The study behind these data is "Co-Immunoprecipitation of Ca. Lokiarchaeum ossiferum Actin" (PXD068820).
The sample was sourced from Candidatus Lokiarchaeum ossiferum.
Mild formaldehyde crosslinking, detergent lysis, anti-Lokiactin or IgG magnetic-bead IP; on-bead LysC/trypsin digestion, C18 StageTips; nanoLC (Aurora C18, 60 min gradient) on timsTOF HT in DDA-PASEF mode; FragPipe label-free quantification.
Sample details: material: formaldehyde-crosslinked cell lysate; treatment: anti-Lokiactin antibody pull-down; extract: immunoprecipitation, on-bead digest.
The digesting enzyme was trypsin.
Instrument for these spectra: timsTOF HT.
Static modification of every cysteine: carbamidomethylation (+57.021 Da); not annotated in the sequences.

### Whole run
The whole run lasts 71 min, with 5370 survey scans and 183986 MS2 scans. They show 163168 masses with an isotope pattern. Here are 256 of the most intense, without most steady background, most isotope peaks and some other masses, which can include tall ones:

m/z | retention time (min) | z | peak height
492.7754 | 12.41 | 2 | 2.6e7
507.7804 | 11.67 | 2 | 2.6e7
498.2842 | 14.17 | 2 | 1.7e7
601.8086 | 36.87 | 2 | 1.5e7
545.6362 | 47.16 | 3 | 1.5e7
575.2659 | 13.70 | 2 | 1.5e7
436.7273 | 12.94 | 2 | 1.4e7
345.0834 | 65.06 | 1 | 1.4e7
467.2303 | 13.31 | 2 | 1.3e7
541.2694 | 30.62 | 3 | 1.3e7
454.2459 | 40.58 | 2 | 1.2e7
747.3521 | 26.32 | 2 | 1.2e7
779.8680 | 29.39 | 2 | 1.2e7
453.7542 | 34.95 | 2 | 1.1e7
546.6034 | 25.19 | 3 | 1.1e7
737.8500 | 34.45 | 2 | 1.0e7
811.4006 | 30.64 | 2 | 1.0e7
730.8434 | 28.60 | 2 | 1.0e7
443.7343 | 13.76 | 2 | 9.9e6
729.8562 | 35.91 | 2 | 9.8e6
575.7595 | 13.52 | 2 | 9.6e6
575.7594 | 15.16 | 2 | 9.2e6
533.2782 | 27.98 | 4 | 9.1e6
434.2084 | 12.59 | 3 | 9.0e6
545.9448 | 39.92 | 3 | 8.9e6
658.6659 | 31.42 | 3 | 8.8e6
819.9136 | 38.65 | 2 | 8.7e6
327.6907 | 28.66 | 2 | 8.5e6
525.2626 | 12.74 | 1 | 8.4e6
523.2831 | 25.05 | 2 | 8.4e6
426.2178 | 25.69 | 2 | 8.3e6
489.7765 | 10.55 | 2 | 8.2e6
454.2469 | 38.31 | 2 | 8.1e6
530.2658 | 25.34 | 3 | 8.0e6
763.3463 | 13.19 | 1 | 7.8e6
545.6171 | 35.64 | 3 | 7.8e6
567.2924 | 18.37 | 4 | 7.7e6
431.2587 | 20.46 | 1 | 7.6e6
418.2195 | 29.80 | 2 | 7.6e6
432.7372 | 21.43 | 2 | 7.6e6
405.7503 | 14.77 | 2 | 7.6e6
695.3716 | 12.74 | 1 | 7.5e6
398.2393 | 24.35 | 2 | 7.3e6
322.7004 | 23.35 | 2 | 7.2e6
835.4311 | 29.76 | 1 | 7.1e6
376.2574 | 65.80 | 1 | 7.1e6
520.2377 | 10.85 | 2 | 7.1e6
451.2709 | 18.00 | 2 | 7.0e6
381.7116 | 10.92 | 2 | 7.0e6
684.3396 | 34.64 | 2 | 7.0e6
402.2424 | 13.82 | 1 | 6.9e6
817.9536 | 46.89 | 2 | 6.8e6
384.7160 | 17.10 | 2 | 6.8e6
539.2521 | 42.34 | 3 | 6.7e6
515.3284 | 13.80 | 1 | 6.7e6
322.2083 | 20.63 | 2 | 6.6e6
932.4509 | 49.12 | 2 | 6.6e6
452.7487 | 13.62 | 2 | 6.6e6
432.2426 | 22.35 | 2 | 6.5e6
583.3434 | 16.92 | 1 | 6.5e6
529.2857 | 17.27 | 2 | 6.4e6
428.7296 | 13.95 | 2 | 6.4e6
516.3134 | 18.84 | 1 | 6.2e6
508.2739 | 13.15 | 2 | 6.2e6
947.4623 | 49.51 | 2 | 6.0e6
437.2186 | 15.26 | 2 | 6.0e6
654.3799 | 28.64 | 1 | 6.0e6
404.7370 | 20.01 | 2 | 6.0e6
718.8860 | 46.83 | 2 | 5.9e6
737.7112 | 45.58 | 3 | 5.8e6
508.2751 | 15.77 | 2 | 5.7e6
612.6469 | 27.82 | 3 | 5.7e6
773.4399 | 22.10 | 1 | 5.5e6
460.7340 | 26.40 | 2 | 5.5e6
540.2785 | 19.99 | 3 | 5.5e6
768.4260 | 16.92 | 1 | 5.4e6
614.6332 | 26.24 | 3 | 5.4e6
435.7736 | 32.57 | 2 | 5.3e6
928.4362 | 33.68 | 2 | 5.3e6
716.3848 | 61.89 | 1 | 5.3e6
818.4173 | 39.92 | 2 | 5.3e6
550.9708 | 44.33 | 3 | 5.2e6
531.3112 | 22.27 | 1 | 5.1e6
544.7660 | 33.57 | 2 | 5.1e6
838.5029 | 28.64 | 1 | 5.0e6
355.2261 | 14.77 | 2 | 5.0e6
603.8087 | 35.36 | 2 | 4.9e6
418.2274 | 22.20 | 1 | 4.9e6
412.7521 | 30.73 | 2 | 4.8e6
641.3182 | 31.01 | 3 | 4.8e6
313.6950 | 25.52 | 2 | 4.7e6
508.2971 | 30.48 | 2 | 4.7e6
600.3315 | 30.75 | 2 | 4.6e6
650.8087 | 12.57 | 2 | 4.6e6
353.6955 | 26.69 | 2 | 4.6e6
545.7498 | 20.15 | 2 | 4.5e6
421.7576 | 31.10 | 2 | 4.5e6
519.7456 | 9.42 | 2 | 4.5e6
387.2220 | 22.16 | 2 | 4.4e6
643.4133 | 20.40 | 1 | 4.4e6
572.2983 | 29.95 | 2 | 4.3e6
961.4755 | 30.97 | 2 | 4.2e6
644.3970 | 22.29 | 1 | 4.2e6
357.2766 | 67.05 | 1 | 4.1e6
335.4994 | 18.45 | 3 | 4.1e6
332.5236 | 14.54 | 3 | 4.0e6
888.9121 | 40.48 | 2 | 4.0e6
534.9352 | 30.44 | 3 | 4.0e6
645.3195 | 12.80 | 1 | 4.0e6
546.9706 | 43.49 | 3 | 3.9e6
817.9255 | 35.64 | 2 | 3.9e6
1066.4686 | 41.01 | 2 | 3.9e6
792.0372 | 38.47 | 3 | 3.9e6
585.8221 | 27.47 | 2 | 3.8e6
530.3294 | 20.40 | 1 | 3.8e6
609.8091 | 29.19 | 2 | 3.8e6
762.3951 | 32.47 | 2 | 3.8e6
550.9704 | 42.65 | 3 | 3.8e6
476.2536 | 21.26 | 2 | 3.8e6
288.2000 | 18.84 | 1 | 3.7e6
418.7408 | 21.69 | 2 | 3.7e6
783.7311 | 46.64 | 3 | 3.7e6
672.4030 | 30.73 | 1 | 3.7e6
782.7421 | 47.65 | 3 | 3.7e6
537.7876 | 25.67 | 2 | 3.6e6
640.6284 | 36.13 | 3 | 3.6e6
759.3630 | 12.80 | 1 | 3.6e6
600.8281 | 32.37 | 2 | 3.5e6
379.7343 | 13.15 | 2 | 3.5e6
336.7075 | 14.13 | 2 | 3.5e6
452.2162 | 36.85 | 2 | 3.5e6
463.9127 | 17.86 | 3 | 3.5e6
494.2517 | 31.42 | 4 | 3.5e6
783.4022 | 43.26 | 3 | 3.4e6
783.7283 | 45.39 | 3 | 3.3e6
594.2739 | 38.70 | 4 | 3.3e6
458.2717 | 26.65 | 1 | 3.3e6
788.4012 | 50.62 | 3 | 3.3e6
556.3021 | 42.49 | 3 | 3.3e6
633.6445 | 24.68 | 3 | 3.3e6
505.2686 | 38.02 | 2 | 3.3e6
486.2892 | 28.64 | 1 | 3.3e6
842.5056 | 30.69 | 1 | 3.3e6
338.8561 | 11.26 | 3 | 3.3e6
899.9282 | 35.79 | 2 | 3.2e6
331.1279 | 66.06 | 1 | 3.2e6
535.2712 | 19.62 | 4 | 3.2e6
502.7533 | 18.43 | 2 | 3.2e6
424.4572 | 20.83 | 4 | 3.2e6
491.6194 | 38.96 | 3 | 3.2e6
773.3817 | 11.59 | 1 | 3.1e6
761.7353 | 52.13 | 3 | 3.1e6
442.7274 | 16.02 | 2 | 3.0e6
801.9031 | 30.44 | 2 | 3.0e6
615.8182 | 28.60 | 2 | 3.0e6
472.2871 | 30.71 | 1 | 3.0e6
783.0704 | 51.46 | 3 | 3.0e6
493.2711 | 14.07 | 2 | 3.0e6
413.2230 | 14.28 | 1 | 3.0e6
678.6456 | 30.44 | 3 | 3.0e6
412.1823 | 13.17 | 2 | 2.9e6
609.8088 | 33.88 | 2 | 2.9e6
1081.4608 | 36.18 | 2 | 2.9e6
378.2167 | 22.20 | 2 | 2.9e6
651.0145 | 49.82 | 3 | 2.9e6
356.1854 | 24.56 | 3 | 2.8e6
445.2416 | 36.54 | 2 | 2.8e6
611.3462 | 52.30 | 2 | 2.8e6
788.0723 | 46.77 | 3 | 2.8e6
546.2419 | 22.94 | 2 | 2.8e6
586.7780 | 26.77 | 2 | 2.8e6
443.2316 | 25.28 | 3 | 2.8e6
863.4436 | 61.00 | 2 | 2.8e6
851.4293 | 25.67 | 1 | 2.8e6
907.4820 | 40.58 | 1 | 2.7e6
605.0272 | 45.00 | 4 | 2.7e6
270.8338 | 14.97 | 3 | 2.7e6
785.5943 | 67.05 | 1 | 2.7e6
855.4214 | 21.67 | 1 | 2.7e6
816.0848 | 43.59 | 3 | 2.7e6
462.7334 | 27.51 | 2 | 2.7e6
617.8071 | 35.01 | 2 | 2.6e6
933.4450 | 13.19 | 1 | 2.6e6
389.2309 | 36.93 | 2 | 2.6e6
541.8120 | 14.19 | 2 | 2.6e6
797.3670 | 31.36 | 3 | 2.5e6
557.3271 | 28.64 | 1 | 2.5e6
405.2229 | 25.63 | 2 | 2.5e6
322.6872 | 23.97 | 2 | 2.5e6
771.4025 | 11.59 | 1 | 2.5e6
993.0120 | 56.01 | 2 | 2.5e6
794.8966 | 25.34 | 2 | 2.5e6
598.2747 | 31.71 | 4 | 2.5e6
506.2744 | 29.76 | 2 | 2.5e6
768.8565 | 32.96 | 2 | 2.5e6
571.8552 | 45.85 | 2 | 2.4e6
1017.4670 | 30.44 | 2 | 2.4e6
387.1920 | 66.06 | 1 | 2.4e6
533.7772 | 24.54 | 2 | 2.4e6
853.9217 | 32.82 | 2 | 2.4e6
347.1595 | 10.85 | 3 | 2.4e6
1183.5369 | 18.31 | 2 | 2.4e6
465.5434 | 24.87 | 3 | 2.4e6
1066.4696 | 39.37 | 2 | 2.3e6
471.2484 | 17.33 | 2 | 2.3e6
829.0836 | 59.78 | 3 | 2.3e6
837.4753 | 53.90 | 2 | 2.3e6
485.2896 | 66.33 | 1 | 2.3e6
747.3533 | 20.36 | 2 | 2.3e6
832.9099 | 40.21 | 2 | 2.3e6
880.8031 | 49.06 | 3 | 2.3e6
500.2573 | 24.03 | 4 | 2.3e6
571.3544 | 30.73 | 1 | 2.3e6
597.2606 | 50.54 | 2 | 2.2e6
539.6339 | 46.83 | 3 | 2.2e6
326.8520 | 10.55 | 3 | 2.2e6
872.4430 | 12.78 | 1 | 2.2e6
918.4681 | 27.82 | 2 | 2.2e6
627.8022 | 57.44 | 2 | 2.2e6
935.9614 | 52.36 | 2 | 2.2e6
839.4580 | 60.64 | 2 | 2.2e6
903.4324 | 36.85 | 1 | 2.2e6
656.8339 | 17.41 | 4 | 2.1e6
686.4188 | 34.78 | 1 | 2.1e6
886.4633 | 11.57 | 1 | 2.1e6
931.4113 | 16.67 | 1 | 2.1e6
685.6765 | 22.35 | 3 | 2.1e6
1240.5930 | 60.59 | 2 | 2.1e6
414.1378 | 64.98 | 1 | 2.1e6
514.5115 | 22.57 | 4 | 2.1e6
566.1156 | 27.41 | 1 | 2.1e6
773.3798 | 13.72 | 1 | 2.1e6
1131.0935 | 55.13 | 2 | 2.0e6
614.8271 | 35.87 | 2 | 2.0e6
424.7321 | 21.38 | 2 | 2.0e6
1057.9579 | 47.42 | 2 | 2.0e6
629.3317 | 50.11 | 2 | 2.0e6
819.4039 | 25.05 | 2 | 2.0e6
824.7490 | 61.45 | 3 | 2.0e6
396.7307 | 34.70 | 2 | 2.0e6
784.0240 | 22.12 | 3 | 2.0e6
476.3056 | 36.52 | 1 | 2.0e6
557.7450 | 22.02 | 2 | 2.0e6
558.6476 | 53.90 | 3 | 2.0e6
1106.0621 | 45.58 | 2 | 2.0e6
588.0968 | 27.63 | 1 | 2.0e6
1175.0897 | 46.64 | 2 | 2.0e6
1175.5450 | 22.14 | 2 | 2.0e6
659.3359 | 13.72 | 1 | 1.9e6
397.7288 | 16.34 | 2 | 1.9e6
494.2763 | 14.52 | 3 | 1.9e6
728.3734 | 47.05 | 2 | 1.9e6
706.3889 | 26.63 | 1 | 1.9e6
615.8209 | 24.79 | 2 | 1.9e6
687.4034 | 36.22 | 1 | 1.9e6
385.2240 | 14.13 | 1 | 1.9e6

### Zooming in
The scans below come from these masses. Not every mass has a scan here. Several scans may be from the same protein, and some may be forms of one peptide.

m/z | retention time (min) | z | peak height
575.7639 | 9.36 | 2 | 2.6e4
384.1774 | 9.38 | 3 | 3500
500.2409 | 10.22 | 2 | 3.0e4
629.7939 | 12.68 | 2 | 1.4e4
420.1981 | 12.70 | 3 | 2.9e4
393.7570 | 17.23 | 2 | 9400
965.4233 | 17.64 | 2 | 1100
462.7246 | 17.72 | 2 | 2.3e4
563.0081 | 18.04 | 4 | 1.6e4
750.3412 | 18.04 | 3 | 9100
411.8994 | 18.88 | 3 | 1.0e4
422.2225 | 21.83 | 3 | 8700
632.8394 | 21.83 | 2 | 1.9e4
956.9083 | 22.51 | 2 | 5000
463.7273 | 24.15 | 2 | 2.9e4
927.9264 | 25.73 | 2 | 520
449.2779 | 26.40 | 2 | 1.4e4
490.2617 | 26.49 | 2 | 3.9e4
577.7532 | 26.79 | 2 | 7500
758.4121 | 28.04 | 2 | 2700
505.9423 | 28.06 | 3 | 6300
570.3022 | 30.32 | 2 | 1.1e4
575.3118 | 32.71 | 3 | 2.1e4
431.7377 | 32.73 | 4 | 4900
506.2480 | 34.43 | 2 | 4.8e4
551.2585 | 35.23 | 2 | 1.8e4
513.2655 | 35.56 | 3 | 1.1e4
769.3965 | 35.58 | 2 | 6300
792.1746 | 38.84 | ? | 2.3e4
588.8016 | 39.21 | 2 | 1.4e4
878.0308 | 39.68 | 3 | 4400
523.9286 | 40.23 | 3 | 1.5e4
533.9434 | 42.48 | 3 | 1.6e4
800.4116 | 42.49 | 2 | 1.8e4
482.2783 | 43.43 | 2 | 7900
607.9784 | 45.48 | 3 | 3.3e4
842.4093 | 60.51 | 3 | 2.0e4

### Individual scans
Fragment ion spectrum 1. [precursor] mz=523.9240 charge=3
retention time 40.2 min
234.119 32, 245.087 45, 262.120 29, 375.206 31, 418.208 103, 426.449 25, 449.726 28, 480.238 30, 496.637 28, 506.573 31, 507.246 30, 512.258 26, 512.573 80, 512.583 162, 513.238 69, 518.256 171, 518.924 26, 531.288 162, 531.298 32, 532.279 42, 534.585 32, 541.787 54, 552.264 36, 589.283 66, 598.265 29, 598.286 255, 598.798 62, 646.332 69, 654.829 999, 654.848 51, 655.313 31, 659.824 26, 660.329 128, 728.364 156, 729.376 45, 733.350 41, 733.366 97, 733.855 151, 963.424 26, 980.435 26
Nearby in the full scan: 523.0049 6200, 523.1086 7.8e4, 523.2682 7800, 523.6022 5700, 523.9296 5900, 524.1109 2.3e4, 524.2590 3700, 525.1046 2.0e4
Fragment matches: y3 = 418.208, y4 = 531.288, y5 = 660.329, y9^2+ = 598.286, y10^2+ = 654.829, y11^2+ = 728.364, b2 = 262.120, b3 = 375.206, b5 = 646.332, y9-H2O^2+ = 589.283, b2-NH3 = 245.087, precursor-NH3^3+ = 518.256, int(YTEI) = 507.246
Possible sequences:
* NFLDRYTEIQDR, 0.99
From: Transcription regulator TrmB N-terminal domain-containing protein (NEF87_001274, A0ABY6HQY6)

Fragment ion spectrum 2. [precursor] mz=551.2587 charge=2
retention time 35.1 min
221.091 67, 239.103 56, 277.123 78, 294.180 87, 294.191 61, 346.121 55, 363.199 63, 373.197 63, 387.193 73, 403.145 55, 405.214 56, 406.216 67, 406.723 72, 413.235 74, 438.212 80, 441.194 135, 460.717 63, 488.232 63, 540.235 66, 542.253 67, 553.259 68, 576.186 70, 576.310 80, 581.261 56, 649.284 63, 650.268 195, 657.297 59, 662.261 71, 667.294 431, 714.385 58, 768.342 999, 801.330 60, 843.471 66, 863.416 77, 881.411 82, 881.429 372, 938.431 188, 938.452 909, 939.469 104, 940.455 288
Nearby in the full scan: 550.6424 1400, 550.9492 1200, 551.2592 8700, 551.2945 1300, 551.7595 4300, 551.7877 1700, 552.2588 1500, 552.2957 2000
Fragment matches: y2 = 294.180, y5 = 667.294, y6 = 768.342, y7 = 881.429, y8 = 938.452, b2 = 221.091, y3-H2O = 405.214, y5-H2O = 649.284, y5-NH3 = 650.268, y7-H2O = 863.416, y8-H2O^2+ = 460.717, precursor-H2O^2+ = 542.253
Possible sequences:
* YGLTDEEFK, 0.99
From: Transcription regulator TrmB N-terminal domain-containing protein (NEF87_001274, A0ABY6HQY6)

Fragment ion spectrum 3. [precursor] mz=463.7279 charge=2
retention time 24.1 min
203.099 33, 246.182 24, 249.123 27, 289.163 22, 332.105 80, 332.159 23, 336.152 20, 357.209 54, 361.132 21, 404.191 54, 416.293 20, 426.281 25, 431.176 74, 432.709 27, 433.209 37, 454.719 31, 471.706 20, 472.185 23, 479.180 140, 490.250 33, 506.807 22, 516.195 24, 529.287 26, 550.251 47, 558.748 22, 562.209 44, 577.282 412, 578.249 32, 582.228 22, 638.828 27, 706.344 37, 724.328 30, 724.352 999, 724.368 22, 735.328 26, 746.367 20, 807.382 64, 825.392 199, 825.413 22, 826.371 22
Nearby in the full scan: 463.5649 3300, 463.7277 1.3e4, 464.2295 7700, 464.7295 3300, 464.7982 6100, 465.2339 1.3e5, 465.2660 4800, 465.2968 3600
Fragment matches: y2 = 246.182, y4 = 490.250, y5 = 577.282, y6 = 724.352, y7 = 825.392, b2 = 203.099, y3-H2O = 357.209, y6-H2O = 706.344, y7-H2O = 807.382, y7-H2O^2+ = 404.191, b3-H2O = 332.159, precursor-H2O^2+ = 454.719, int(TF) = 249.123, int(TFS) = 336.152, int(SDEV) = 431.176, int(FSDE) = 479.180
Possible sequences:
* TTFSDEVK, 0.99
From: Transcription regulator TrmB N-terminal domain-containing protein (NEF87_001274, A0ABY6HQY6)

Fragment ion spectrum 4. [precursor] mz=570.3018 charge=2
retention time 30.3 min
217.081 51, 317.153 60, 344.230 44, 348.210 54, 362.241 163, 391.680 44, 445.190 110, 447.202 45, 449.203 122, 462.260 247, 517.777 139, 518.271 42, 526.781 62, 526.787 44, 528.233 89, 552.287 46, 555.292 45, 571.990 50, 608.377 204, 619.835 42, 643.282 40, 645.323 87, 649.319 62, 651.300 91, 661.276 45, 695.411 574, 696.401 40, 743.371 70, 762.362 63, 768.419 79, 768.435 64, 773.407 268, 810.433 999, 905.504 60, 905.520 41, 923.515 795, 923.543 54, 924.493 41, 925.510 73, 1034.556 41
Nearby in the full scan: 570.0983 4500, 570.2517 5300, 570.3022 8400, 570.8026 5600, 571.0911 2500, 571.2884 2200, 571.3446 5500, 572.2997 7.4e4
Fragment matches: y3 = 362.241, y5 = 608.377, y6 = 695.411, y6^2+ = 348.210, y7 = 810.433, y8 = 923.515, y8^2+ = 462.260, y9^2+ = 526.787, b2 = 217.081, b4 = 445.190, y3-H2O = 344.230, y8-H2O = 905.504, y9-H2O = 1034.556, y9-H2O^2+ = 517.777, y9-NH3^2+ = 518.271, b6-H2O = 661.276, int(DSFV) = 449.203
Possible sequences:
* SELDSFVSKK, 0.99
From: Transcription regulator TrmB N-terminal domain-containing protein (NEF87_001274, A0ABY6HQY6)

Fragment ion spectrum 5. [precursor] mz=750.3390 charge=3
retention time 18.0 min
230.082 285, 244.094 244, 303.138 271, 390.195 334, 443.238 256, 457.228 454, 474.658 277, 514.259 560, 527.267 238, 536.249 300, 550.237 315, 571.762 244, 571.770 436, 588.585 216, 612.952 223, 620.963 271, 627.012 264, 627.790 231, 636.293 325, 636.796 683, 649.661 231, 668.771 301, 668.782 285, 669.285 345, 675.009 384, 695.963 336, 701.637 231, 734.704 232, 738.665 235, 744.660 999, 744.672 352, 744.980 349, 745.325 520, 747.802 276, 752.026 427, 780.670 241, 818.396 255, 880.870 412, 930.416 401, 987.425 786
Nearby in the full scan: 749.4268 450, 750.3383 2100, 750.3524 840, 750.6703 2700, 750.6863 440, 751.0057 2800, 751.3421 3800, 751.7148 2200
Fragment matches: y3 = 390.195, y7 = 818.396, y11^2+ = 668.771, b8^2+ = 457.228, b9^2+ = 514.259, b10^2+ = 571.770, b11^2+ = 636.293, b15^2+ = 880.870, b16^2+ = 930.416, b17^2+ = 987.425, b11-NH3^2+ = 627.790, precursor-NH3^3+ = 744.660
Possible sequences:
* YRQTGLGHNDECNTNVNEK, 0.90
From: Transcription regulator TrmB N-terminal domain-containing protein (NEF87_001274, A0ABY6HQY6)

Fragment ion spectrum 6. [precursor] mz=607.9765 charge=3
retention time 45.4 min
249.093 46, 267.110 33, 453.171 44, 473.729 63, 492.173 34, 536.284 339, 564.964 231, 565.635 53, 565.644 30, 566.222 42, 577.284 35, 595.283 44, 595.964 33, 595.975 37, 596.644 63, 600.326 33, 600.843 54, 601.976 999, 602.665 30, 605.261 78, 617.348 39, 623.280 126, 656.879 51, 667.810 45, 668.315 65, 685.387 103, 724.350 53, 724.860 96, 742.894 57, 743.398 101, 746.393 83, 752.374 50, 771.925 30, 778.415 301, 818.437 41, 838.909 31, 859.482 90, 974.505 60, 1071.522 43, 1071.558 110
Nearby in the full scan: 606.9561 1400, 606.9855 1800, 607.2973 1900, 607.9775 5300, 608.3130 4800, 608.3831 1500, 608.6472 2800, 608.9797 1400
Fragment matches: y5 = 617.348, y6 = 746.393, y7 = 859.482, y8 = 974.505, y9 = 1071.558, y9^2+ = 536.284, y10^2+ = 600.326, y11^2+ = 656.879, y12^2+ = 685.387, y13^2+ = 742.894, y14^2+ = 778.415, y15^3+ = 564.964, b2 = 267.110, b4 = 453.171, b6 = 623.280, b12^2+ = 667.810, b13^2+ = 724.350, b6-H2O = 605.261, a6 = 595.283, precursor-H2O^3+ = 601.976, b12^2+ iso1 = 668.315, y13^2+ iso1 = 743.398
Possible sequences:
* EHADGLKPDLEEILDK, 0.99
From: Transcription regulator TrmB N-terminal domain-containing protein (NEF87_001274, A0ABY6HQY6)

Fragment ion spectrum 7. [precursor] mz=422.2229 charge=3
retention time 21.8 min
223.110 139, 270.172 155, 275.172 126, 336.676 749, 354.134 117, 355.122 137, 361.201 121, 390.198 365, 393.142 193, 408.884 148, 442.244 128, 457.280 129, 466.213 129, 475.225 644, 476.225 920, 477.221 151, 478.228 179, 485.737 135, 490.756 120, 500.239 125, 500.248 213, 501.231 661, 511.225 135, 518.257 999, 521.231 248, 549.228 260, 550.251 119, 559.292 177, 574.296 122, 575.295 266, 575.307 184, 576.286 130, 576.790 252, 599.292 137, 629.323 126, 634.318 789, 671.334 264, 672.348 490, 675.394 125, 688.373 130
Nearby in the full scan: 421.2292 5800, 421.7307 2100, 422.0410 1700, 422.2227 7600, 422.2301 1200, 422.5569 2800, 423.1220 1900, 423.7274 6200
Fragment matches: y2 = 275.172, y3 = 390.198, y4 = 518.257, y6 = 688.373, y10^2+ = 576.286, b6 = 634.318, y4-H2O = 500.248, y4-NH3 = 501.231, y6-NH3 = 671.334, b5-H2O = 559.292, int(YDGG) = 393.142
Possible sequences:
* LKYDGGIQDQK, 0.99
From: Transcription regulator TrmB N-terminal domain-containing protein (NEF87_001274, A0ABY6HQY6)

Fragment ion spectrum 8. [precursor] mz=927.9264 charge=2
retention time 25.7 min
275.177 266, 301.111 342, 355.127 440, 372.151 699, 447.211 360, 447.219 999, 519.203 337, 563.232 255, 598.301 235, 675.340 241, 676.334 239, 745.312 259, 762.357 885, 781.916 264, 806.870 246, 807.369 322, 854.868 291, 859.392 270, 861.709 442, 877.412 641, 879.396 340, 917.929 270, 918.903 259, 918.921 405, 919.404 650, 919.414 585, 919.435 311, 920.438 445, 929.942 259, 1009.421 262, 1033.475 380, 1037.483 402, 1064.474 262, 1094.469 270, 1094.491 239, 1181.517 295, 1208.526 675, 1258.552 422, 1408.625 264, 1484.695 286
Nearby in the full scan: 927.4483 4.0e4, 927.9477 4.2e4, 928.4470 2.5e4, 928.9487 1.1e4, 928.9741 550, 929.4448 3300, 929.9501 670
Fragment matches: y4 = 447.219, y7 = 762.357, y11 = 1208.526, y14^2+ = 806.870, b3 = 372.151, b7 = 877.412, b12 = 1408.625, b15^2+ = 854.868, b3-NH3 = 355.127, b7-H2O = 859.392, precursor-H2O^2+ = 918.921, precursor-NH3^2+ = 919.404, y14^2+ iso1 = 807.369
Possible sequences:
* NQEFKTETDSLDGDQK, 0.99
From: Transcription regulator TrmB N-terminal domain-containing protein (NEF87_001274, A0ABY6HQY6)

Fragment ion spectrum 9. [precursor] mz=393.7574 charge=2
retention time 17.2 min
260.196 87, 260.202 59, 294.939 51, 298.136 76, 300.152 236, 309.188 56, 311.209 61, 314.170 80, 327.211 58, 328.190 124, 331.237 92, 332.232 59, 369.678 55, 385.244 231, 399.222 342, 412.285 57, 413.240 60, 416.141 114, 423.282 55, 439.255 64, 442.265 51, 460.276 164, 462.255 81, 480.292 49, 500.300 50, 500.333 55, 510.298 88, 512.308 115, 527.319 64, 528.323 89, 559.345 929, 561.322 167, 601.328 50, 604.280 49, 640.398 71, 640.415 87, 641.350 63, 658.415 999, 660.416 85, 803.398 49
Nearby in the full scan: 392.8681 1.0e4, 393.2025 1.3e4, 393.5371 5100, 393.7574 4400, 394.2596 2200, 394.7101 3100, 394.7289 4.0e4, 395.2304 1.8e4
Fragment matches: y2 = 260.196, y3 = 331.237, y4 = 460.276, y5 = 559.345, y6 = 658.415, b5 = 527.319, b6 = 640.398, y4-H2O = 442.265, b4-NH3 = 439.255, b5-NH3 = 510.298, precursor-NH3^2+ = 385.244, int(EAL) = 314.170, int(VVE) = 328.190, int(VVEA) = 399.222, int(VEAL) = 413.240
Possible sequences:
* KVVEALK, 0.95
From: Transcription regulator TrmB N-terminal domain-containing protein (NEF87_001274, A0ABY6HQY6)

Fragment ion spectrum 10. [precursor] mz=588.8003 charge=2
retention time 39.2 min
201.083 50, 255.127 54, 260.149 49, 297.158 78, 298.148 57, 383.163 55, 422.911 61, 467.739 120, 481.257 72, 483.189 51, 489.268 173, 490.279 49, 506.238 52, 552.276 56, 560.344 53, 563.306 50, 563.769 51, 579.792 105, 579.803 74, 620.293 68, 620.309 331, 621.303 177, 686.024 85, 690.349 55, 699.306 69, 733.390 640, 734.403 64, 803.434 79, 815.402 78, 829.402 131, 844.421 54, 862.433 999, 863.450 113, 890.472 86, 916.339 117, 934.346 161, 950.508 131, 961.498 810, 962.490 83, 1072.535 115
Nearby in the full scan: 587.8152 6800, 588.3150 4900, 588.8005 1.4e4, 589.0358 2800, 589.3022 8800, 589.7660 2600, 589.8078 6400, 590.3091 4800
Fragment matches: y4 = 489.268, y5 = 620.309, y6 = 733.390, y7 = 862.433, y8 = 961.498, y8^2+ = 481.257, y7-H2O = 844.421, b3-H2O = 297.158, precursor-H2O^2+ = 579.792
Possible sequences:
* NTVELMDNLK, 0.99
From: Transcription regulator TrmB N-terminal domain-containing protein (NEF87_001274, A0ABY6HQY6)

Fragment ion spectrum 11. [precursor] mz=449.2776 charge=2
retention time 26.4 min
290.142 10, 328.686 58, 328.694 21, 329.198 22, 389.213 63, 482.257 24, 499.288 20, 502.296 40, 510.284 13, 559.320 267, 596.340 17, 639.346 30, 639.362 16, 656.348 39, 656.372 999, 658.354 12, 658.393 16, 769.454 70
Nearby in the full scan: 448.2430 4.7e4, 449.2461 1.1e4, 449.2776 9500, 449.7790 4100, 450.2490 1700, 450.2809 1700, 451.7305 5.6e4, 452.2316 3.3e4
Fragment matches: y2 = 290.142, y3 = 389.213, y4 = 502.296, y5 = 559.320, y6 = 656.372, y6^2+ = 328.686, y7 = 769.454, y6-NH3 = 639.346, int(PGIVD) = 482.257
Possible sequences:
* KIPGIVDR, 0.99
From: Transcription regulator TrmB N-terminal domain-containing protein (NEF87_001274, A0ABY6HQY6)

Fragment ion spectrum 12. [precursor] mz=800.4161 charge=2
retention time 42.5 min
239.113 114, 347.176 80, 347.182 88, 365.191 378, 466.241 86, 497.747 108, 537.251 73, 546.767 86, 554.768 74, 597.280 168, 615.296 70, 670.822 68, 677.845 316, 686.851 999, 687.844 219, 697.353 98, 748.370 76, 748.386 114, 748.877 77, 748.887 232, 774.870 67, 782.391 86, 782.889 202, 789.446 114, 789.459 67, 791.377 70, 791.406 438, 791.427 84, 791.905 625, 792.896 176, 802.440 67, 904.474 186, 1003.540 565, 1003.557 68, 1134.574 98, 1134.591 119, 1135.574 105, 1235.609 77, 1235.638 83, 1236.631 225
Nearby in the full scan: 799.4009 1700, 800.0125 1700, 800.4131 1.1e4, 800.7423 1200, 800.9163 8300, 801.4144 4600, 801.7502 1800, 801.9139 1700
Fragment matches: y7 = 789.446, y8 = 904.474, y9 = 1003.540, y10 = 1134.574, y11 = 1235.638, y12^2+ = 686.851, b3 = 365.191, b4 = 466.241, b5 = 597.280, b12^2+ = 670.822, y12-H2O^2+ = 677.845, b3-H2O = 347.182, b10-NH3^2+ = 554.768, precursor-H2O^2+ = 791.406, precursor-NH3^2+ = 791.905, int(HT) = 239.113, y10 iso1 = 1135.574
Possible sequences:
* NLHTMVDSLNSQLK, 0.99
From: Transcription regulator TrmB N-terminal domain-containing protein (NEF87_001274, A0ABY6HQY6)

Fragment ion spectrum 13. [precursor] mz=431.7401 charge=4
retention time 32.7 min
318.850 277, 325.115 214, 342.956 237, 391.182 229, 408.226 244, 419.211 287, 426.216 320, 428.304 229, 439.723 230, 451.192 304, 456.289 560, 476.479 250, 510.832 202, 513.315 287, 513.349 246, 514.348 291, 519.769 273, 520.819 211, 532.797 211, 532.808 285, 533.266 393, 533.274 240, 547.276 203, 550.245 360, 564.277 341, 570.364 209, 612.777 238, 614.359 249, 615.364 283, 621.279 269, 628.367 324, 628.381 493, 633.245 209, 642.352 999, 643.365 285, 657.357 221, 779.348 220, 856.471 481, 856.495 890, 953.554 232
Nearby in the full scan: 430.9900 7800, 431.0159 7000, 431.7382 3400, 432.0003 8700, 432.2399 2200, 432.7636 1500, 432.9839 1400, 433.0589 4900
Fragment matches: y4 = 513.349, y5 = 628.381, y7 = 856.495, y8 = 953.554, b4 = 456.289, b5 = 513.315, b6 = 642.352, y9-H2O^2+ = 532.797, y9-NH3^2+ = 533.274, b8-NH3^2+ = 426.216, a6 = 614.359
Possible sequences:
* TRVVGEEPDLDLKPR, 0.99
From: Transcription factor S (NEF87_001564, A0ABY6HP41)

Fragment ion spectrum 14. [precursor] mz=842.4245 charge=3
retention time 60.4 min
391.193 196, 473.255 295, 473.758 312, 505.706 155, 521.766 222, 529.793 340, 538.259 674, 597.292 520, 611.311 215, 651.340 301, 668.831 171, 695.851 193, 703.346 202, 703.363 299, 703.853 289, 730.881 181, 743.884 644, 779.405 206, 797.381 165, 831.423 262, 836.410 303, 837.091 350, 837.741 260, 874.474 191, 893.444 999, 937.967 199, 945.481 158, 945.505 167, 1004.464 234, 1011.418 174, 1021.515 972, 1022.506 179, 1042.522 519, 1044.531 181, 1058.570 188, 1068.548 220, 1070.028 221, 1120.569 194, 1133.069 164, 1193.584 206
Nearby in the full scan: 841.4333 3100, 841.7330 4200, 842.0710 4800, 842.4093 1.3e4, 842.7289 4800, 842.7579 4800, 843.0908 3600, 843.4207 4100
Fragment matches: y3 = 391.193, y4 = 538.259, y5 = 651.340, y6 = 779.405, y7 = 893.444, y8 = 1021.515, y9 = 1120.569, y10^2+ = 611.311, y11^2+ = 668.831, b8 = 874.474, b9 = 945.505, b9^2+ = 473.255, b10 = 1058.570, b10^2+ = 529.793, b13^2+ = 703.346, b17^2+ = 937.967, y8-NH3 = 1004.464, y20-NH3^2+ = 1133.069, b14-H2O^2+ = 743.884, precursor-H2O^3+ = 836.410, b9^2+ iso1 = 473.758, b13^2+ iso1 = 703.853
Possible sequences:
* SRLDTTSIALMDTVQNQLFESR, 0.99
From: Transcription regulator TrmB N-terminal domain-containing protein (NEF87_001274, A0ABY6HQY6)

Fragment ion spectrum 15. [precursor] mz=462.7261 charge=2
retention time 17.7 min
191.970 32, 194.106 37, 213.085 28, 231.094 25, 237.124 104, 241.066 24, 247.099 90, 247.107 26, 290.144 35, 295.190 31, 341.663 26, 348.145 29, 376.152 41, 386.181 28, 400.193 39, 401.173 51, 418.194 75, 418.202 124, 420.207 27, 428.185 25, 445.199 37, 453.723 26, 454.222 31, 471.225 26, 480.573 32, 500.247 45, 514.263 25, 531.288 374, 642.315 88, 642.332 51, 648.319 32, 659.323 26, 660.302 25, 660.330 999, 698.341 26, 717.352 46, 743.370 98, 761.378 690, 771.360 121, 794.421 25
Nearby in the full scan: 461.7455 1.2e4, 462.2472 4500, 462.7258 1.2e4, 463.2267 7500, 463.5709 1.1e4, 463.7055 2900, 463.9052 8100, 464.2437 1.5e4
Compared with scan 1, this peptide measures about 645.31 Da lighter. The peaks in common include scan 1's y3, y4 and y5.
Fragment matches: y2 = 290.144, y3 = 418.202, y4 = 531.288, y5 = 660.330, y6 = 761.378, y3-H2O = 400.193, y3-NH3 = 401.173, y4-NH3 = 514.263, y5-H2O = 642.315, y6-H2O = 743.370, b2-H2O = 247.107, b3-H2O = 376.152, a2 = 237.124, precursor-H2O^2+ = 453.723
Possible sequences:
* YTEIQDR, 0.99
From: Transcription regulator TrmB N-terminal domain-containing protein (NEF87_001274, A0ABY6HQY6)

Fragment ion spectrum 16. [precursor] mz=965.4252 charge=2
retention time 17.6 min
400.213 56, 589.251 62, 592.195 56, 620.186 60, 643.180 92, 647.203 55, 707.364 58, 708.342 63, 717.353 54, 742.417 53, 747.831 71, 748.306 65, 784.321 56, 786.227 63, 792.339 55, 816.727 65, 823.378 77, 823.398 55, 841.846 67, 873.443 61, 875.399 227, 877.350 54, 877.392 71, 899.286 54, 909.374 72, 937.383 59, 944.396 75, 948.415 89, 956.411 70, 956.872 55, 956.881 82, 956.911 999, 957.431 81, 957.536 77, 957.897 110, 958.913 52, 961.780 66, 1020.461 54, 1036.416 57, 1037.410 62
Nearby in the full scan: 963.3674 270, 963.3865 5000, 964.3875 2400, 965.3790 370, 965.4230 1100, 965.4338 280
Fragment matches: b4 = 400.213, b7 = 708.342, b8 = 823.378, y15-H2O^2+ = 841.846, precursor-H2O^2+ = 956.411, precursor-NH3^2+ = 956.911
Possible sequences:
* QTGLGHNDECNTNVNEK, 0.60
* anything else, 0.40
From: Transcription regulator TrmB N-terminal domain-containing protein (NEF87_001274, A0ABY6HQY6), if the peptide is right

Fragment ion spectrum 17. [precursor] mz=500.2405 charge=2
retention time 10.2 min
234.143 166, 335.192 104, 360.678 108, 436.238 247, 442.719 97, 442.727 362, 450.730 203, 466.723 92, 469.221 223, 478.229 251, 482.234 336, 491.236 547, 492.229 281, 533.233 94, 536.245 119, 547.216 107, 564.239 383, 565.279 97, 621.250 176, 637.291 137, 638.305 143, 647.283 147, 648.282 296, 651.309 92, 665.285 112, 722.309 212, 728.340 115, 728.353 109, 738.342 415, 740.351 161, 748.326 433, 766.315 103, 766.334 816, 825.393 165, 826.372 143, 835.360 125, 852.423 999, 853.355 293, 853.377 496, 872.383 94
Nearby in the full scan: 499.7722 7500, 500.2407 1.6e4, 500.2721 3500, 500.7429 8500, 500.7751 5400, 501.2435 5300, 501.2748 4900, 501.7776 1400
Fragment matches: y2 = 234.143, y3 = 335.192, y4 = 436.238, y5 = 565.279, y6 = 728.340, y7^2+ = 442.727, b4 = 564.239, b5 = 665.285, b6 = 766.334, b7 = 853.377, b4-NH3 = 547.216, b5-H2O = 647.283, b6-H2O = 748.326, b7-H2O = 835.360, a4 = 536.245, a5 = 637.291, a6 = 738.342, precursor-H2O^2+ = 491.236
Possible sequences:
* DRYETTSK, 0.99
From: Transcription regulator TrmB N-terminal domain-containing protein (NEF87_001274, A0ABY6HQY6)

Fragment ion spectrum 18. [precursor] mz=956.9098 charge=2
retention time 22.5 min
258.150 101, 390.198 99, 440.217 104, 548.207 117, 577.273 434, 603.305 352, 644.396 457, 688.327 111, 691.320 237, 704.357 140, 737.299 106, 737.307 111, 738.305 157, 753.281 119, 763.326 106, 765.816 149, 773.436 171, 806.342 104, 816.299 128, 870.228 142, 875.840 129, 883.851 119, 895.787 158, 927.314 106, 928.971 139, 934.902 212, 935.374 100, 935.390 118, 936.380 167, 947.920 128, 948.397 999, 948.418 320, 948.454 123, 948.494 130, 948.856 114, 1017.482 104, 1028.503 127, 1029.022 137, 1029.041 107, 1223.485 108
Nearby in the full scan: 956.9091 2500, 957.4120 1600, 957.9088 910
Fragment matches: y3 = 390.198, y5 = 603.305, y6 = 704.357, y12^2+ = 737.307, y13^2+ = 765.816, b5 = 440.217, b6 = 577.273, b7 = 691.320, b8 = 806.342, b9 = 935.390, b10^2+ = 548.207, b16^2+ = 883.851, precursor-H2O^2+ = 947.920, precursor-NH3^2+ = 948.397
Possible sequences:
* (pyro)-QTGLGHNDECNTNVNEK, 0.99
From: Transcription regulator TrmB N-terminal domain-containing protein (NEF87_001274, A0ABY6HQY6)

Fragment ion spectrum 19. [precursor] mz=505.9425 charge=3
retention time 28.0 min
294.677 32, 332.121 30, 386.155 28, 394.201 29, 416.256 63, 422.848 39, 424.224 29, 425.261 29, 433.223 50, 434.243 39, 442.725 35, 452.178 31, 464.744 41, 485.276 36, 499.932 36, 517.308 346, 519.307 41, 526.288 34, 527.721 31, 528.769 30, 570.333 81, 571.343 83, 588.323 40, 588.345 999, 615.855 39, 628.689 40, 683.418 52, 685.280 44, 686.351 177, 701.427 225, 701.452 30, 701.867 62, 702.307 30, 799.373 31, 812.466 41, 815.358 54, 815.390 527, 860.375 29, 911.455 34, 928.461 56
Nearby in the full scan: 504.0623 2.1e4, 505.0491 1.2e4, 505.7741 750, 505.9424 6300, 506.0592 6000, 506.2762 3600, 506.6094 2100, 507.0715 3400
Fragment matches: y3 = 416.256, y4 = 517.308, y5 = 588.345, y5^2+ = 294.677, y6 = 701.427, y13^2+ = 701.867, b5 = 485.276, b7 = 686.351, b8 = 815.390, b9 = 928.461, b9^2+ = 464.744, y5-H2O = 570.333, y6-H2O = 683.418, y7-H2O = 812.466, b9-NH3 = 911.455, precursor-H2O^3+ = 499.932
Possible sequences:
* IKGDASNEIATQIR, 0.99
From: Transcription regulator TrmB N-terminal domain-containing protein (NEF87_001274, A0ABY6HQY6)

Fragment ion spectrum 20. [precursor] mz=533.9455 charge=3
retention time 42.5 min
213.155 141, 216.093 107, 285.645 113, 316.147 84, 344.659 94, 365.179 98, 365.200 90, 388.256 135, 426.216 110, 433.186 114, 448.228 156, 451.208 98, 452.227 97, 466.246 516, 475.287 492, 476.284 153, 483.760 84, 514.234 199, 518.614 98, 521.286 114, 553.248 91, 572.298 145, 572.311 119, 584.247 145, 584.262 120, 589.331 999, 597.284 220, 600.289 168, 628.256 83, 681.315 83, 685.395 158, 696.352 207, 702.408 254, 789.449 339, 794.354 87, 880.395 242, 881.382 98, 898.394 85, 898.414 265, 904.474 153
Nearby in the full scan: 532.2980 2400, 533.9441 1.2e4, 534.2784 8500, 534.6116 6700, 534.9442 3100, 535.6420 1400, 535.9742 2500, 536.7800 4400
The same neutral mass as scan 12, at another charge and at about the same time. Recurring here: scan 12's b3, b4, b5, y7 and y8.
Fragment matches: y3 = 388.256, y4 = 475.287, y5 = 589.331, y6 = 702.408, y7 = 789.449, y8 = 904.474, b3 = 365.200, b4 = 466.246, b5 = 597.284, b6 = 696.352, b8 = 898.414, y5-NH3 = 572.298, y6-NH3 = 685.395, b4-H2O = 448.228, b7-NH3 = 794.354, b8-H2O = 880.395, b8-NH3 = 881.382
Possible sequences:
* NLHTMVDSLNSQLK, 0.99
From: Transcription regulator TrmB N-terminal domain-containing protein (NEF87_001274, A0ABY6HQY6)

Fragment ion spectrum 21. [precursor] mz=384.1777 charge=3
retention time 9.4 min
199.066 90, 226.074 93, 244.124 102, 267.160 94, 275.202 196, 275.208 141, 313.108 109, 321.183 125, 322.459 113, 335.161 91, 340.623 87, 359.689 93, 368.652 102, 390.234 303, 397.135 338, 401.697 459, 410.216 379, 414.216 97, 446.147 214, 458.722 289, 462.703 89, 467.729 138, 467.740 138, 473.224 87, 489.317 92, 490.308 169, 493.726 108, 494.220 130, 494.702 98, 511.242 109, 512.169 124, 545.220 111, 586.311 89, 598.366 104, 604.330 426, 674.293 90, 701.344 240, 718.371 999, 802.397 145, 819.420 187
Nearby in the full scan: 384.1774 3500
Fragment matches: y2 = 275.208, y3 = 390.234, y5 = 604.330, y6 = 718.371, y6^2+ = 359.689, y7 = 819.420, y7^2+ = 410.216, y8^2+ = 467.729, y9^2+ = 511.242, y6-NH3 = 701.344, y7-NH3 = 802.397, y7-NH3^2+ = 401.697, y8-H2O^2+ = 458.722
Possible sequences:
* ESDTNDVDKK, 0.99
From: Transcription regulator TrmB N-terminal domain-containing protein (NEF87_001274, A0ABY6HQY6)

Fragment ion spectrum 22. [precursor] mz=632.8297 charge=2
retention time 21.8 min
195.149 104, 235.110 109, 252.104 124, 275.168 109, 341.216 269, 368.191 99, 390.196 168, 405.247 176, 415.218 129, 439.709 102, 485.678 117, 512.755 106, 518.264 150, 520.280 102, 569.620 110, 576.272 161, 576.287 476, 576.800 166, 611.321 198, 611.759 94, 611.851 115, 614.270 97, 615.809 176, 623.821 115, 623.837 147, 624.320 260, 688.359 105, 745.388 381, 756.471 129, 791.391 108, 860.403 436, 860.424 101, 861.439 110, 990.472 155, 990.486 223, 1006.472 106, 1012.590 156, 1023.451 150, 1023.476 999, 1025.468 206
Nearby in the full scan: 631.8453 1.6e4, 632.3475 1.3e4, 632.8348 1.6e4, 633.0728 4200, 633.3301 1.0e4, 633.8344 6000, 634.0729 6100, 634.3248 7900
Same neutral mass as scan 7, at another charge and at about the same time. The peaks in common include that scan's y2, y3, y4, y6 and y10^2+.
Fragment matches: y2 = 275.168, y3 = 390.196, y4 = 518.264, y6 = 688.359, y7 = 745.388, y8 = 860.403, y9 = 1023.476, y10^2+ = 576.287, b3 = 405.247, b4 = 520.280, b9 = 990.486, precursor-H2O^2+ = 623.821, precursor-NH3^2+ = 624.320
Possible sequences:
* LKYDGGIQDQK, 0.99
From: Transcription regulator TrmB N-terminal domain-containing protein (NEF87_001274, A0ABY6HQY6)

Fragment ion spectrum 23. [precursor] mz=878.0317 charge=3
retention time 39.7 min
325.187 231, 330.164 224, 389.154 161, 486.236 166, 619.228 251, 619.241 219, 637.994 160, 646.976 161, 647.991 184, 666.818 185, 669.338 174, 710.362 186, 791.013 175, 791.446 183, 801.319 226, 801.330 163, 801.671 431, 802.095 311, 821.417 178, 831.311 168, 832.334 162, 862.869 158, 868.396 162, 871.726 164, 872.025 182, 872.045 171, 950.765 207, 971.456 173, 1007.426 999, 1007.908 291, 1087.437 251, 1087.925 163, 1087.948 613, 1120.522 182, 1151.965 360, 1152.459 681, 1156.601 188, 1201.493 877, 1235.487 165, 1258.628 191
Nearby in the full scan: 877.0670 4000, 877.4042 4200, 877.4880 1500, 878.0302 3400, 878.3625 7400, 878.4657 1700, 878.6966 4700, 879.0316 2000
Fragment matches: y7 = 971.456, y7^2+ = 486.236, y16^2+ = 1007.426, y17^2+ = 1087.437, y18^2+ = 1151.965, y19^2+ = 1201.493, y19^3+ = 801.330, b3 = 330.164, b5 = 619.241, b14^2+ = 831.311, precursor-H2O^3+ = 872.025, y19^3+ iso1 = 801.671, y17^2+ iso1 = 1087.948, y18^2+ iso1 = 1152.459
Possible sequences:
* TEVECPECGHDEAFYEQFQTR, 0.90
From: Transcription factor S (NEF87_001564, A0ABY6HP41)

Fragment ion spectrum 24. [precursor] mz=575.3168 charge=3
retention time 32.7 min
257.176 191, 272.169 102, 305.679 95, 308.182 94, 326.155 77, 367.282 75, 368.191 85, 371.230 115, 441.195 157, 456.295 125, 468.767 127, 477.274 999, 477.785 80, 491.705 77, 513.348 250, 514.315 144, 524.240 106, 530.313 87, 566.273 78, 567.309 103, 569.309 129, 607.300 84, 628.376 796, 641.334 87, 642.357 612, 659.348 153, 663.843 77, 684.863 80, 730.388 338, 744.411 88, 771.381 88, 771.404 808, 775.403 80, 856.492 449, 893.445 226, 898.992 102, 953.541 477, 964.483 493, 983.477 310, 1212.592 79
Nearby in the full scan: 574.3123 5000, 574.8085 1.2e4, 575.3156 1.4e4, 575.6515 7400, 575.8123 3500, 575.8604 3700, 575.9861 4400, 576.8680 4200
Same neutral mass as scan 13, at another charge and at about the same time. Shared peaks include that scan's b4, b6, y4, y5, y7 and y8.
Fragment matches: y2 = 272.169, y4 = 513.348, y4^2+ = 257.176, y5 = 628.376, y6^2+ = 371.230, y7 = 856.492, y8 = 953.541, y8^2+ = 477.274, b4 = 456.295, b6 = 642.357, b7 = 771.404, b9 = 983.477, b14^2+ = 775.403, y8-NH3^2+ = 468.767, precursor-H2O^3+ = 569.309, int(PDLD) = 441.195
Possible sequences:
* TRVVGEEPDLDLKPR, 0.99
From: Transcription factor S (NEF87_001564, A0ABY6HP41)

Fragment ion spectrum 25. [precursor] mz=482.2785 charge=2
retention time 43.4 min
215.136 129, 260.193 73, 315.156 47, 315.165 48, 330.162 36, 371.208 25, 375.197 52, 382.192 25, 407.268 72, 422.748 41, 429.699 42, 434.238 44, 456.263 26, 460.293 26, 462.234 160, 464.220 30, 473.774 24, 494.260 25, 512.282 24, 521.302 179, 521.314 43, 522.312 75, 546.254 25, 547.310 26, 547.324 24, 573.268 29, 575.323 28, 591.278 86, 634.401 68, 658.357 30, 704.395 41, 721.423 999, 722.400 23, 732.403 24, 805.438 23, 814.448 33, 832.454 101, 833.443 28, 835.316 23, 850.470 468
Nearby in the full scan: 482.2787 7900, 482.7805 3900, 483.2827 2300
Fragment matches: y2 = 260.193, y3 = 407.268, y4 = 521.302, y5 = 634.401, y6 = 721.423, y7 = 850.470, b3 = 330.162, y6-NH3 = 704.395, y7-H2O = 832.454, y7-NH3 = 833.443, a2 = 215.136, precursor-NH3^2+ = 473.774, int(SLN) = 315.165, int(SLNF) = 462.234
Possible sequences:
* LESLNFIK, 0.99
From: Transcription regulator TrmB N-terminal domain-containing protein (NEF87_001274, A0ABY6HQY6)

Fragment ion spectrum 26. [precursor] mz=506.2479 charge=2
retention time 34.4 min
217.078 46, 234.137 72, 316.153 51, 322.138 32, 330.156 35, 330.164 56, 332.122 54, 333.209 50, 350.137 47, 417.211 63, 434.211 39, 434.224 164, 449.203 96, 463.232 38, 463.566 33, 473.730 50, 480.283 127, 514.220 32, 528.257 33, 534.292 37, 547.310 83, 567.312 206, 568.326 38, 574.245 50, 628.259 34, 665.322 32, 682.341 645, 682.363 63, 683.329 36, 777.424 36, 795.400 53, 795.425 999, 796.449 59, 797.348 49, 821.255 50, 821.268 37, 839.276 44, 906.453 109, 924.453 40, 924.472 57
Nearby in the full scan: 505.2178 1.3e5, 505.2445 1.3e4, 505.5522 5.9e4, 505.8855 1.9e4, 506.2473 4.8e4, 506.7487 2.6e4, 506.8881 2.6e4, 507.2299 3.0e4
Relative to scan 4, the neutral mass is about 128.11 Da lighter. The peaks in common include scan 4's b2. Moved by the same mass: scan 4's y6 to 567.312 (y5 here), y7 to 682.341 (y6 here), y8 to 795.425 (y7 here).
Fragment matches: y3 = 333.209, y4 = 480.283, y5 = 567.312, y6 = 682.341, y7 = 795.425, y8 = 924.472, b2 = 217.078, b3 = 330.164, y6-NH3 = 665.322, y7-H2O = 777.424, y8-H2O = 906.453, b5-H2O = 514.220, int(DSFV) = 449.203
Possible sequences:
* SELDSFVSK, 0.99
From: Transcription regulator TrmB N-terminal domain-containing protein (NEF87_001274, A0ABY6HQY6)

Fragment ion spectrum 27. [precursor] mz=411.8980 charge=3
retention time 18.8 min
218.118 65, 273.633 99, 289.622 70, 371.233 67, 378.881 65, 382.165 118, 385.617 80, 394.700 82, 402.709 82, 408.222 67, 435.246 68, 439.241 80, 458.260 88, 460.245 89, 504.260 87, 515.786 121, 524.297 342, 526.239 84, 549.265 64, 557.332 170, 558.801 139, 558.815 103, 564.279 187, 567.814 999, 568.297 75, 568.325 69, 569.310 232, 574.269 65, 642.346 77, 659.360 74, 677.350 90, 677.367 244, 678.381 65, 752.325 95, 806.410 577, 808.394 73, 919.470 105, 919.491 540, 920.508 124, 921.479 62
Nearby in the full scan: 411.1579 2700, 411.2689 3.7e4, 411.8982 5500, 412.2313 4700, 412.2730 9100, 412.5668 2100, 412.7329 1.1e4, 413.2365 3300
Fragment matches: y3 = 435.246, y4 = 564.279, y5 = 677.367, y6 = 806.410, y7 = 919.491, y7^2+ = 460.245, y8^2+ = 524.297, y9^2+ = 567.814, y9^3+ = 378.881, b5 = 557.332, y5-H2O = 659.360, y6-H2O^2+ = 394.700, y8-NH3^2+ = 515.786, y9-H2O^2+ = 558.801, int(KLE) = 371.233, int(SKLE) = 458.260
Possible sequences:
* VSKLEIECKK, 0.99
From: Transcription regulator TrmB N-terminal domain-containing protein (NEF87_001274, A0ABY6HQY6)

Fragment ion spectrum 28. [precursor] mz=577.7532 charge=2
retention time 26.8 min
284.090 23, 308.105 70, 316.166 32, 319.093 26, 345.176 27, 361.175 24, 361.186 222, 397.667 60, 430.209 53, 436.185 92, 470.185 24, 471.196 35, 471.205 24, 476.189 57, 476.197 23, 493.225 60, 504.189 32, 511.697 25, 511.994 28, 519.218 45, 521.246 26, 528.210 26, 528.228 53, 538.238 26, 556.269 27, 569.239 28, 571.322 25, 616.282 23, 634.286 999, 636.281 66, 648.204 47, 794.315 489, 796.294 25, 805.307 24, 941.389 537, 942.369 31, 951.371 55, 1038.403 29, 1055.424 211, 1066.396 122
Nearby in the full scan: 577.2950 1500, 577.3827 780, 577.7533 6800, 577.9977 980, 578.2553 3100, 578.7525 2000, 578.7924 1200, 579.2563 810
Fragment matches: y3 = 436.185, y5 = 634.286, y6 = 794.315, y7 = 941.389, y7^2+ = 471.196, y8 = 1055.424, b3 = 361.186, y4-H2O = 519.218, y8-NH3 = 1038.403, b4-NH3 = 504.189, precursor-NH3^2+ = 569.239, int(FC) = 308.105
Possible sequences:
* VNFCPTCEK, 0.99
From: Transcription factor S (NEF87_001564, A0ABY6HP41)

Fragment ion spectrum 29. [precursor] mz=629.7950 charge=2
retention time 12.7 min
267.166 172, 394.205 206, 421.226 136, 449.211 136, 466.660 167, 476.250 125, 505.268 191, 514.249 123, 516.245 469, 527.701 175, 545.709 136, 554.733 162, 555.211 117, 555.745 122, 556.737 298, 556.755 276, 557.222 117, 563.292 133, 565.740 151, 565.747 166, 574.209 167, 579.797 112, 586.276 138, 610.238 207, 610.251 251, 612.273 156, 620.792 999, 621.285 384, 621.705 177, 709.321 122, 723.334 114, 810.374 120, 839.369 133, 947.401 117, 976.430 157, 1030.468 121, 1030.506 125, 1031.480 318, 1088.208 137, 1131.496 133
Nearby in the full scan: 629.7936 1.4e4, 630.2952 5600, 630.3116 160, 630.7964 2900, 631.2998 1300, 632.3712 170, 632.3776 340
Fragment matches: y3 = 421.226, y8 = 1030.468, b5 = 610.251, b6 = 709.321, b9^2+ = 556.737, precursor-H2O^2+ = 620.792, precursor-NH3^2+ = 621.285
Possible sequences:
* DLDEHVEHHK, 0.98
From: Transcription regulator TrmB N-terminal domain-containing protein (NEF87_001274, A0ABY6HQY6)

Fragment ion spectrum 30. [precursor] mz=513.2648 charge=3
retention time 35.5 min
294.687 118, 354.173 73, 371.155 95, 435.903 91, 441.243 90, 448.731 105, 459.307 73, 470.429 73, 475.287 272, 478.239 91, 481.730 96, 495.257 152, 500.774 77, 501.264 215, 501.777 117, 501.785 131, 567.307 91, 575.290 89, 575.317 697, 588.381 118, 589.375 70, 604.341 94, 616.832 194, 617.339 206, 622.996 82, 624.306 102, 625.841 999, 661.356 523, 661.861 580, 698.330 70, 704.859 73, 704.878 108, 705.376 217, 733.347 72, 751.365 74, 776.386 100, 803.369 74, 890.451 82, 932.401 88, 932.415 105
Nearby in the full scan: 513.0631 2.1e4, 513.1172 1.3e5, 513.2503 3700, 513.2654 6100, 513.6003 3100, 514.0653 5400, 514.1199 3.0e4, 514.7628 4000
Fragment matches: y4 = 475.287, y5 = 588.381, y5^2+ = 294.687, y8^2+ = 501.785, y9^2+ = 575.317, y10^2+ = 625.841, y11^2+ = 661.356, y11^3+ = 441.243, y12^2+ = 704.878, y10-H2O^2+ = 616.832, y10-NH3^2+ = 617.339, b4-H2O = 371.155, b7-H2O = 803.369, b8-H2O = 932.415, y11^2+ iso1 = 661.861
Possible sequences:
* ESATFREEISQIK, 0.99
From: Transcription regulator TrmB N-terminal domain-containing protein (NEF87_001274, A0ABY6HQY6)

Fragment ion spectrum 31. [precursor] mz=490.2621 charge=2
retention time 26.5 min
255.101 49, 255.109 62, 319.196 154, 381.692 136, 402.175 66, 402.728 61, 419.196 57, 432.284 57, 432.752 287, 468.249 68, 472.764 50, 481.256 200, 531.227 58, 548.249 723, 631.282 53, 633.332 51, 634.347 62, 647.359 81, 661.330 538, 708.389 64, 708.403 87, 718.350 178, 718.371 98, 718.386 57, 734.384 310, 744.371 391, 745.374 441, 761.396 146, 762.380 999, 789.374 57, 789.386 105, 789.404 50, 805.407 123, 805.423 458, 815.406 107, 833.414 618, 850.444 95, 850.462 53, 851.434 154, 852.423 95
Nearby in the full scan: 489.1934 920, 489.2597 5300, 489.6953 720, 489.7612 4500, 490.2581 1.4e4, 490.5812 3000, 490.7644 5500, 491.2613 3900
Fragment matches: y3 = 319.196, y4 = 432.284, y6 = 708.389, y7^2+ = 432.752, b3 = 419.196, b4 = 548.249, b5 = 661.330, b6 = 762.380, b6^2+ = 381.692, b7 = 833.414, b2-NH3 = 255.109, b3-NH3 = 402.175, b4-NH3 = 531.227, b6-H2O = 744.371, b7-H2O = 815.406, a5 = 633.332, a6 = 734.384, a7 = 805.423, precursor-H2O^2+ = 481.256
Possible sequences:
* DRFELTAK, 0.99
From: Transcription regulator TrmB N-terminal domain-containing protein (NEF87_001274, A0ABY6HQY6)

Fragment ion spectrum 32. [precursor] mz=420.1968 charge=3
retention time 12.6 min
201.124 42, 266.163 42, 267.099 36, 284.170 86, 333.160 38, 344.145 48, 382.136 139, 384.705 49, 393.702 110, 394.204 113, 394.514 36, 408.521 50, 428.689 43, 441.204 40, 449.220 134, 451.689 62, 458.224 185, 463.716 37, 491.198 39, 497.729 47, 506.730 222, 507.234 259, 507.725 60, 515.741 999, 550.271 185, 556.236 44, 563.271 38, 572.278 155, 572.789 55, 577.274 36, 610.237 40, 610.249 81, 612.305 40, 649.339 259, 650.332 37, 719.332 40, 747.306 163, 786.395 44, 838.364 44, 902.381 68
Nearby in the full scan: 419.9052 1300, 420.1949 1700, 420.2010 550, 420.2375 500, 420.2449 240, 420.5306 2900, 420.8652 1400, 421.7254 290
Fragment matches: y2 = 284.170, y4 = 550.271, y5 = 649.339, y6 = 786.395, y6^2+ = 393.702, y7^2+ = 458.224, y8^2+ = 515.741, y9^2+ = 572.278, b3 = 344.145, b5 = 610.249, b7 = 838.364, y6-H2O^2+ = 384.705, y7-H2O^2+ = 449.220, y8-H2O^2+ = 506.730, y8-NH3^2+ = 507.234, y9-H2O^2+ = 563.271, a2 = 201.124, int(DEH) = 382.136
Possible sequences:
* DLDEHVEHHK, 0.99
From: Transcription regulator TrmB N-terminal domain-containing protein (NEF87_001274, A0ABY6HQY6)

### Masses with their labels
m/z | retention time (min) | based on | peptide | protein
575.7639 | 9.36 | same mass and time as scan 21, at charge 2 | ESDTNDVDKK | Transcription regulator TrmB N-terminal domain-containing protein (A0ABY6HQY6)
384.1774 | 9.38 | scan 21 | ESDTNDVDKK | Transcription regulator TrmB N-terminal domain-containing protein (A0ABY6HQY6)
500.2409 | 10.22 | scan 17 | DRYETTSK | Transcription regulator TrmB N-terminal domain-containing protein (A0ABY6HQY6)
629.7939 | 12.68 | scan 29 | DLDEHVEHHK | Transcription regulator TrmB N-terminal domain-containing protein (A0ABY6HQY6)
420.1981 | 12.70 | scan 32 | DLDEHVEHHK | Transcription regulator TrmB N-terminal domain-containing protein (A0ABY6HQY6)
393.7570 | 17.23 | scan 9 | KVVEALK | Transcription regulator TrmB N-terminal domain-containing protein (A0ABY6HQY6)
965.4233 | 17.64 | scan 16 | QTGLGHNDECNTNVNEK (uncertain) | Transcription regulator TrmB N-terminal domain-containing protein (A0ABY6HQY6), if the peptide is right
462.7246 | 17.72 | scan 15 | YTEIQDR | Transcription regulator TrmB N-terminal domain-containing protein (A0ABY6HQY6)
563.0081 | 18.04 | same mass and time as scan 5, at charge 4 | YRQTGLGHNDECNTNVNEK | Transcription regulator TrmB N-terminal domain-containing protein (A0ABY6HQY6)
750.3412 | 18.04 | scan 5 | YRQTGLGHNDECNTNVNEK | Transcription regulator TrmB N-terminal domain-containing protein (A0ABY6HQY6)
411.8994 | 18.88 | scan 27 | VSKLEIECKK | Transcription regulator TrmB N-terminal domain-containing protein (A0ABY6HQY6)
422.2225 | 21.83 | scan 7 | LKYDGGIQDQK | Transcription regulator TrmB N-terminal domain-containing protein (A0ABY6HQY6)
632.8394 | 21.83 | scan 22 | LKYDGGIQDQK | Transcription regulator TrmB N-terminal domain-containing protein (A0ABY6HQY6)
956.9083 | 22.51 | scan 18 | (pyro)-QTGLGHNDECNTNVNEK | Transcription regulator TrmB N-terminal domain-containing protein (A0ABY6HQY6)
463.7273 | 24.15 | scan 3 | TTFSDEVK | Transcription regulator TrmB N-terminal domain-containing protein (A0ABY6HQY6)
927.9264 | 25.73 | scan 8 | NQEFKTETDSLDGDQK | Transcription regulator TrmB N-terminal domain-containing protein (A0ABY6HQY6)
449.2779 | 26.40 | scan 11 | KIPGIVDR | Transcription regulator TrmB N-terminal domain-containing protein (A0ABY6HQY6)
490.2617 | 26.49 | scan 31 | DRFELTAK | Transcription regulator TrmB N-terminal domain-containing protein (A0ABY6HQY6)
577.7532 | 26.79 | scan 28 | VNFCPTCEK | Transcription factor S (A0ABY6HP41)
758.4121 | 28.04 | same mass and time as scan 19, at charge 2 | IKGDASNEIATQIR | Transcription regulator TrmB N-terminal domain-containing protein (A0ABY6HQY6)
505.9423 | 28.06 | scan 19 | IKGDASNEIATQIR | Transcription regulator TrmB N-terminal domain-containing protein (A0ABY6HQY6)
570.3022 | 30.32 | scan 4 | SELDSFVSKK | Transcription regulator TrmB N-terminal domain-containing protein (A0ABY6HQY6)
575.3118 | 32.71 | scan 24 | TRVVGEEPDLDLKPR | Transcription factor S (A0ABY6HP41)
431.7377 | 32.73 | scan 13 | TRVVGEEPDLDLKPR | Transcription factor S (A0ABY6HP41)
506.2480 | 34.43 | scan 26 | SELDSFVSK | Transcription regulator TrmB N-terminal domain-containing protein (A0ABY6HQY6)
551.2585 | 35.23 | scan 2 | YGLTDEEFK | Transcription regulator TrmB N-terminal domain-containing protein (A0ABY6HQY6)
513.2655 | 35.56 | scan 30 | ESATFREEISQIK | Transcription regulator TrmB N-terminal domain-containing protein (A0ABY6HQY6)
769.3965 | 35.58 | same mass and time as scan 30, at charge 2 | ESATFREEISQIK | Transcription regulator TrmB N-terminal domain-containing protein (A0ABY6HQY6)
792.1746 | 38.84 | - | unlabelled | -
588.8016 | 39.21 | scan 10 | NTVELMDNLK | Transcription regulator TrmB N-terminal domain-containing protein (A0ABY6HQY6)
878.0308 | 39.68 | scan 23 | TEVECPECGHDEAFYEQFQTR | Transcription factor S (A0ABY6HP41)
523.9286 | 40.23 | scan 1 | NFLDRYTEIQDR | Transcription regulator TrmB N-terminal domain-containing protein (A0ABY6HQY6)
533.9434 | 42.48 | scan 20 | NLHTMVDSLNSQLK | Transcription regulator TrmB N-terminal domain-containing protein (A0ABY6HQY6)
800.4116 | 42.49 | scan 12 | NLHTMVDSLNSQLK | Transcription regulator TrmB N-terminal domain-containing protein (A0ABY6HQY6)
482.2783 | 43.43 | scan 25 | LESLNFIK | Transcription regulator TrmB N-terminal domain-containing protein (A0ABY6HQY6)
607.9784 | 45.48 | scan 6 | EHADGLKPDLEEILDK | Transcription regulator TrmB N-terminal domain-containing protein (A0ABY6HQY6)
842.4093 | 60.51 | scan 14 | SRLDTTSIALMDTVQNQLFESR | Transcription regulator TrmB N-terminal domain-containing protein (A0ABY6HQY6)

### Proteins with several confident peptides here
- Scans 1, 2, 3, 4, 5, 6, 7, 8, 9, 10, 11, 12, 14, 15, 17, 18, 19, 20, 21, 22, 25, 26, 27, 29, 30, 31 and 32: 24 peptides of Transcription regulator TrmB N-terminal domain-containing protein (NEF87_001274, A0ABY6HQY6). These scans cover residues 14-22, 57-72, 86-98, 137-146, 154-175, 183-190, 198-205, 242-249, 316-329, 337-347, 365-400, 407-413, 459-468, 498-509, 541-566, 624-642 and 657-670 of its 1050 residues. Scan 16 may belong here too.
- Scans 13, 23, 24 and 28: 3 peptides of Transcription factor S (NEF87_001564, A0ABY6HP41). These scans cover residues 2-10 and 57-92 of its 114 residues.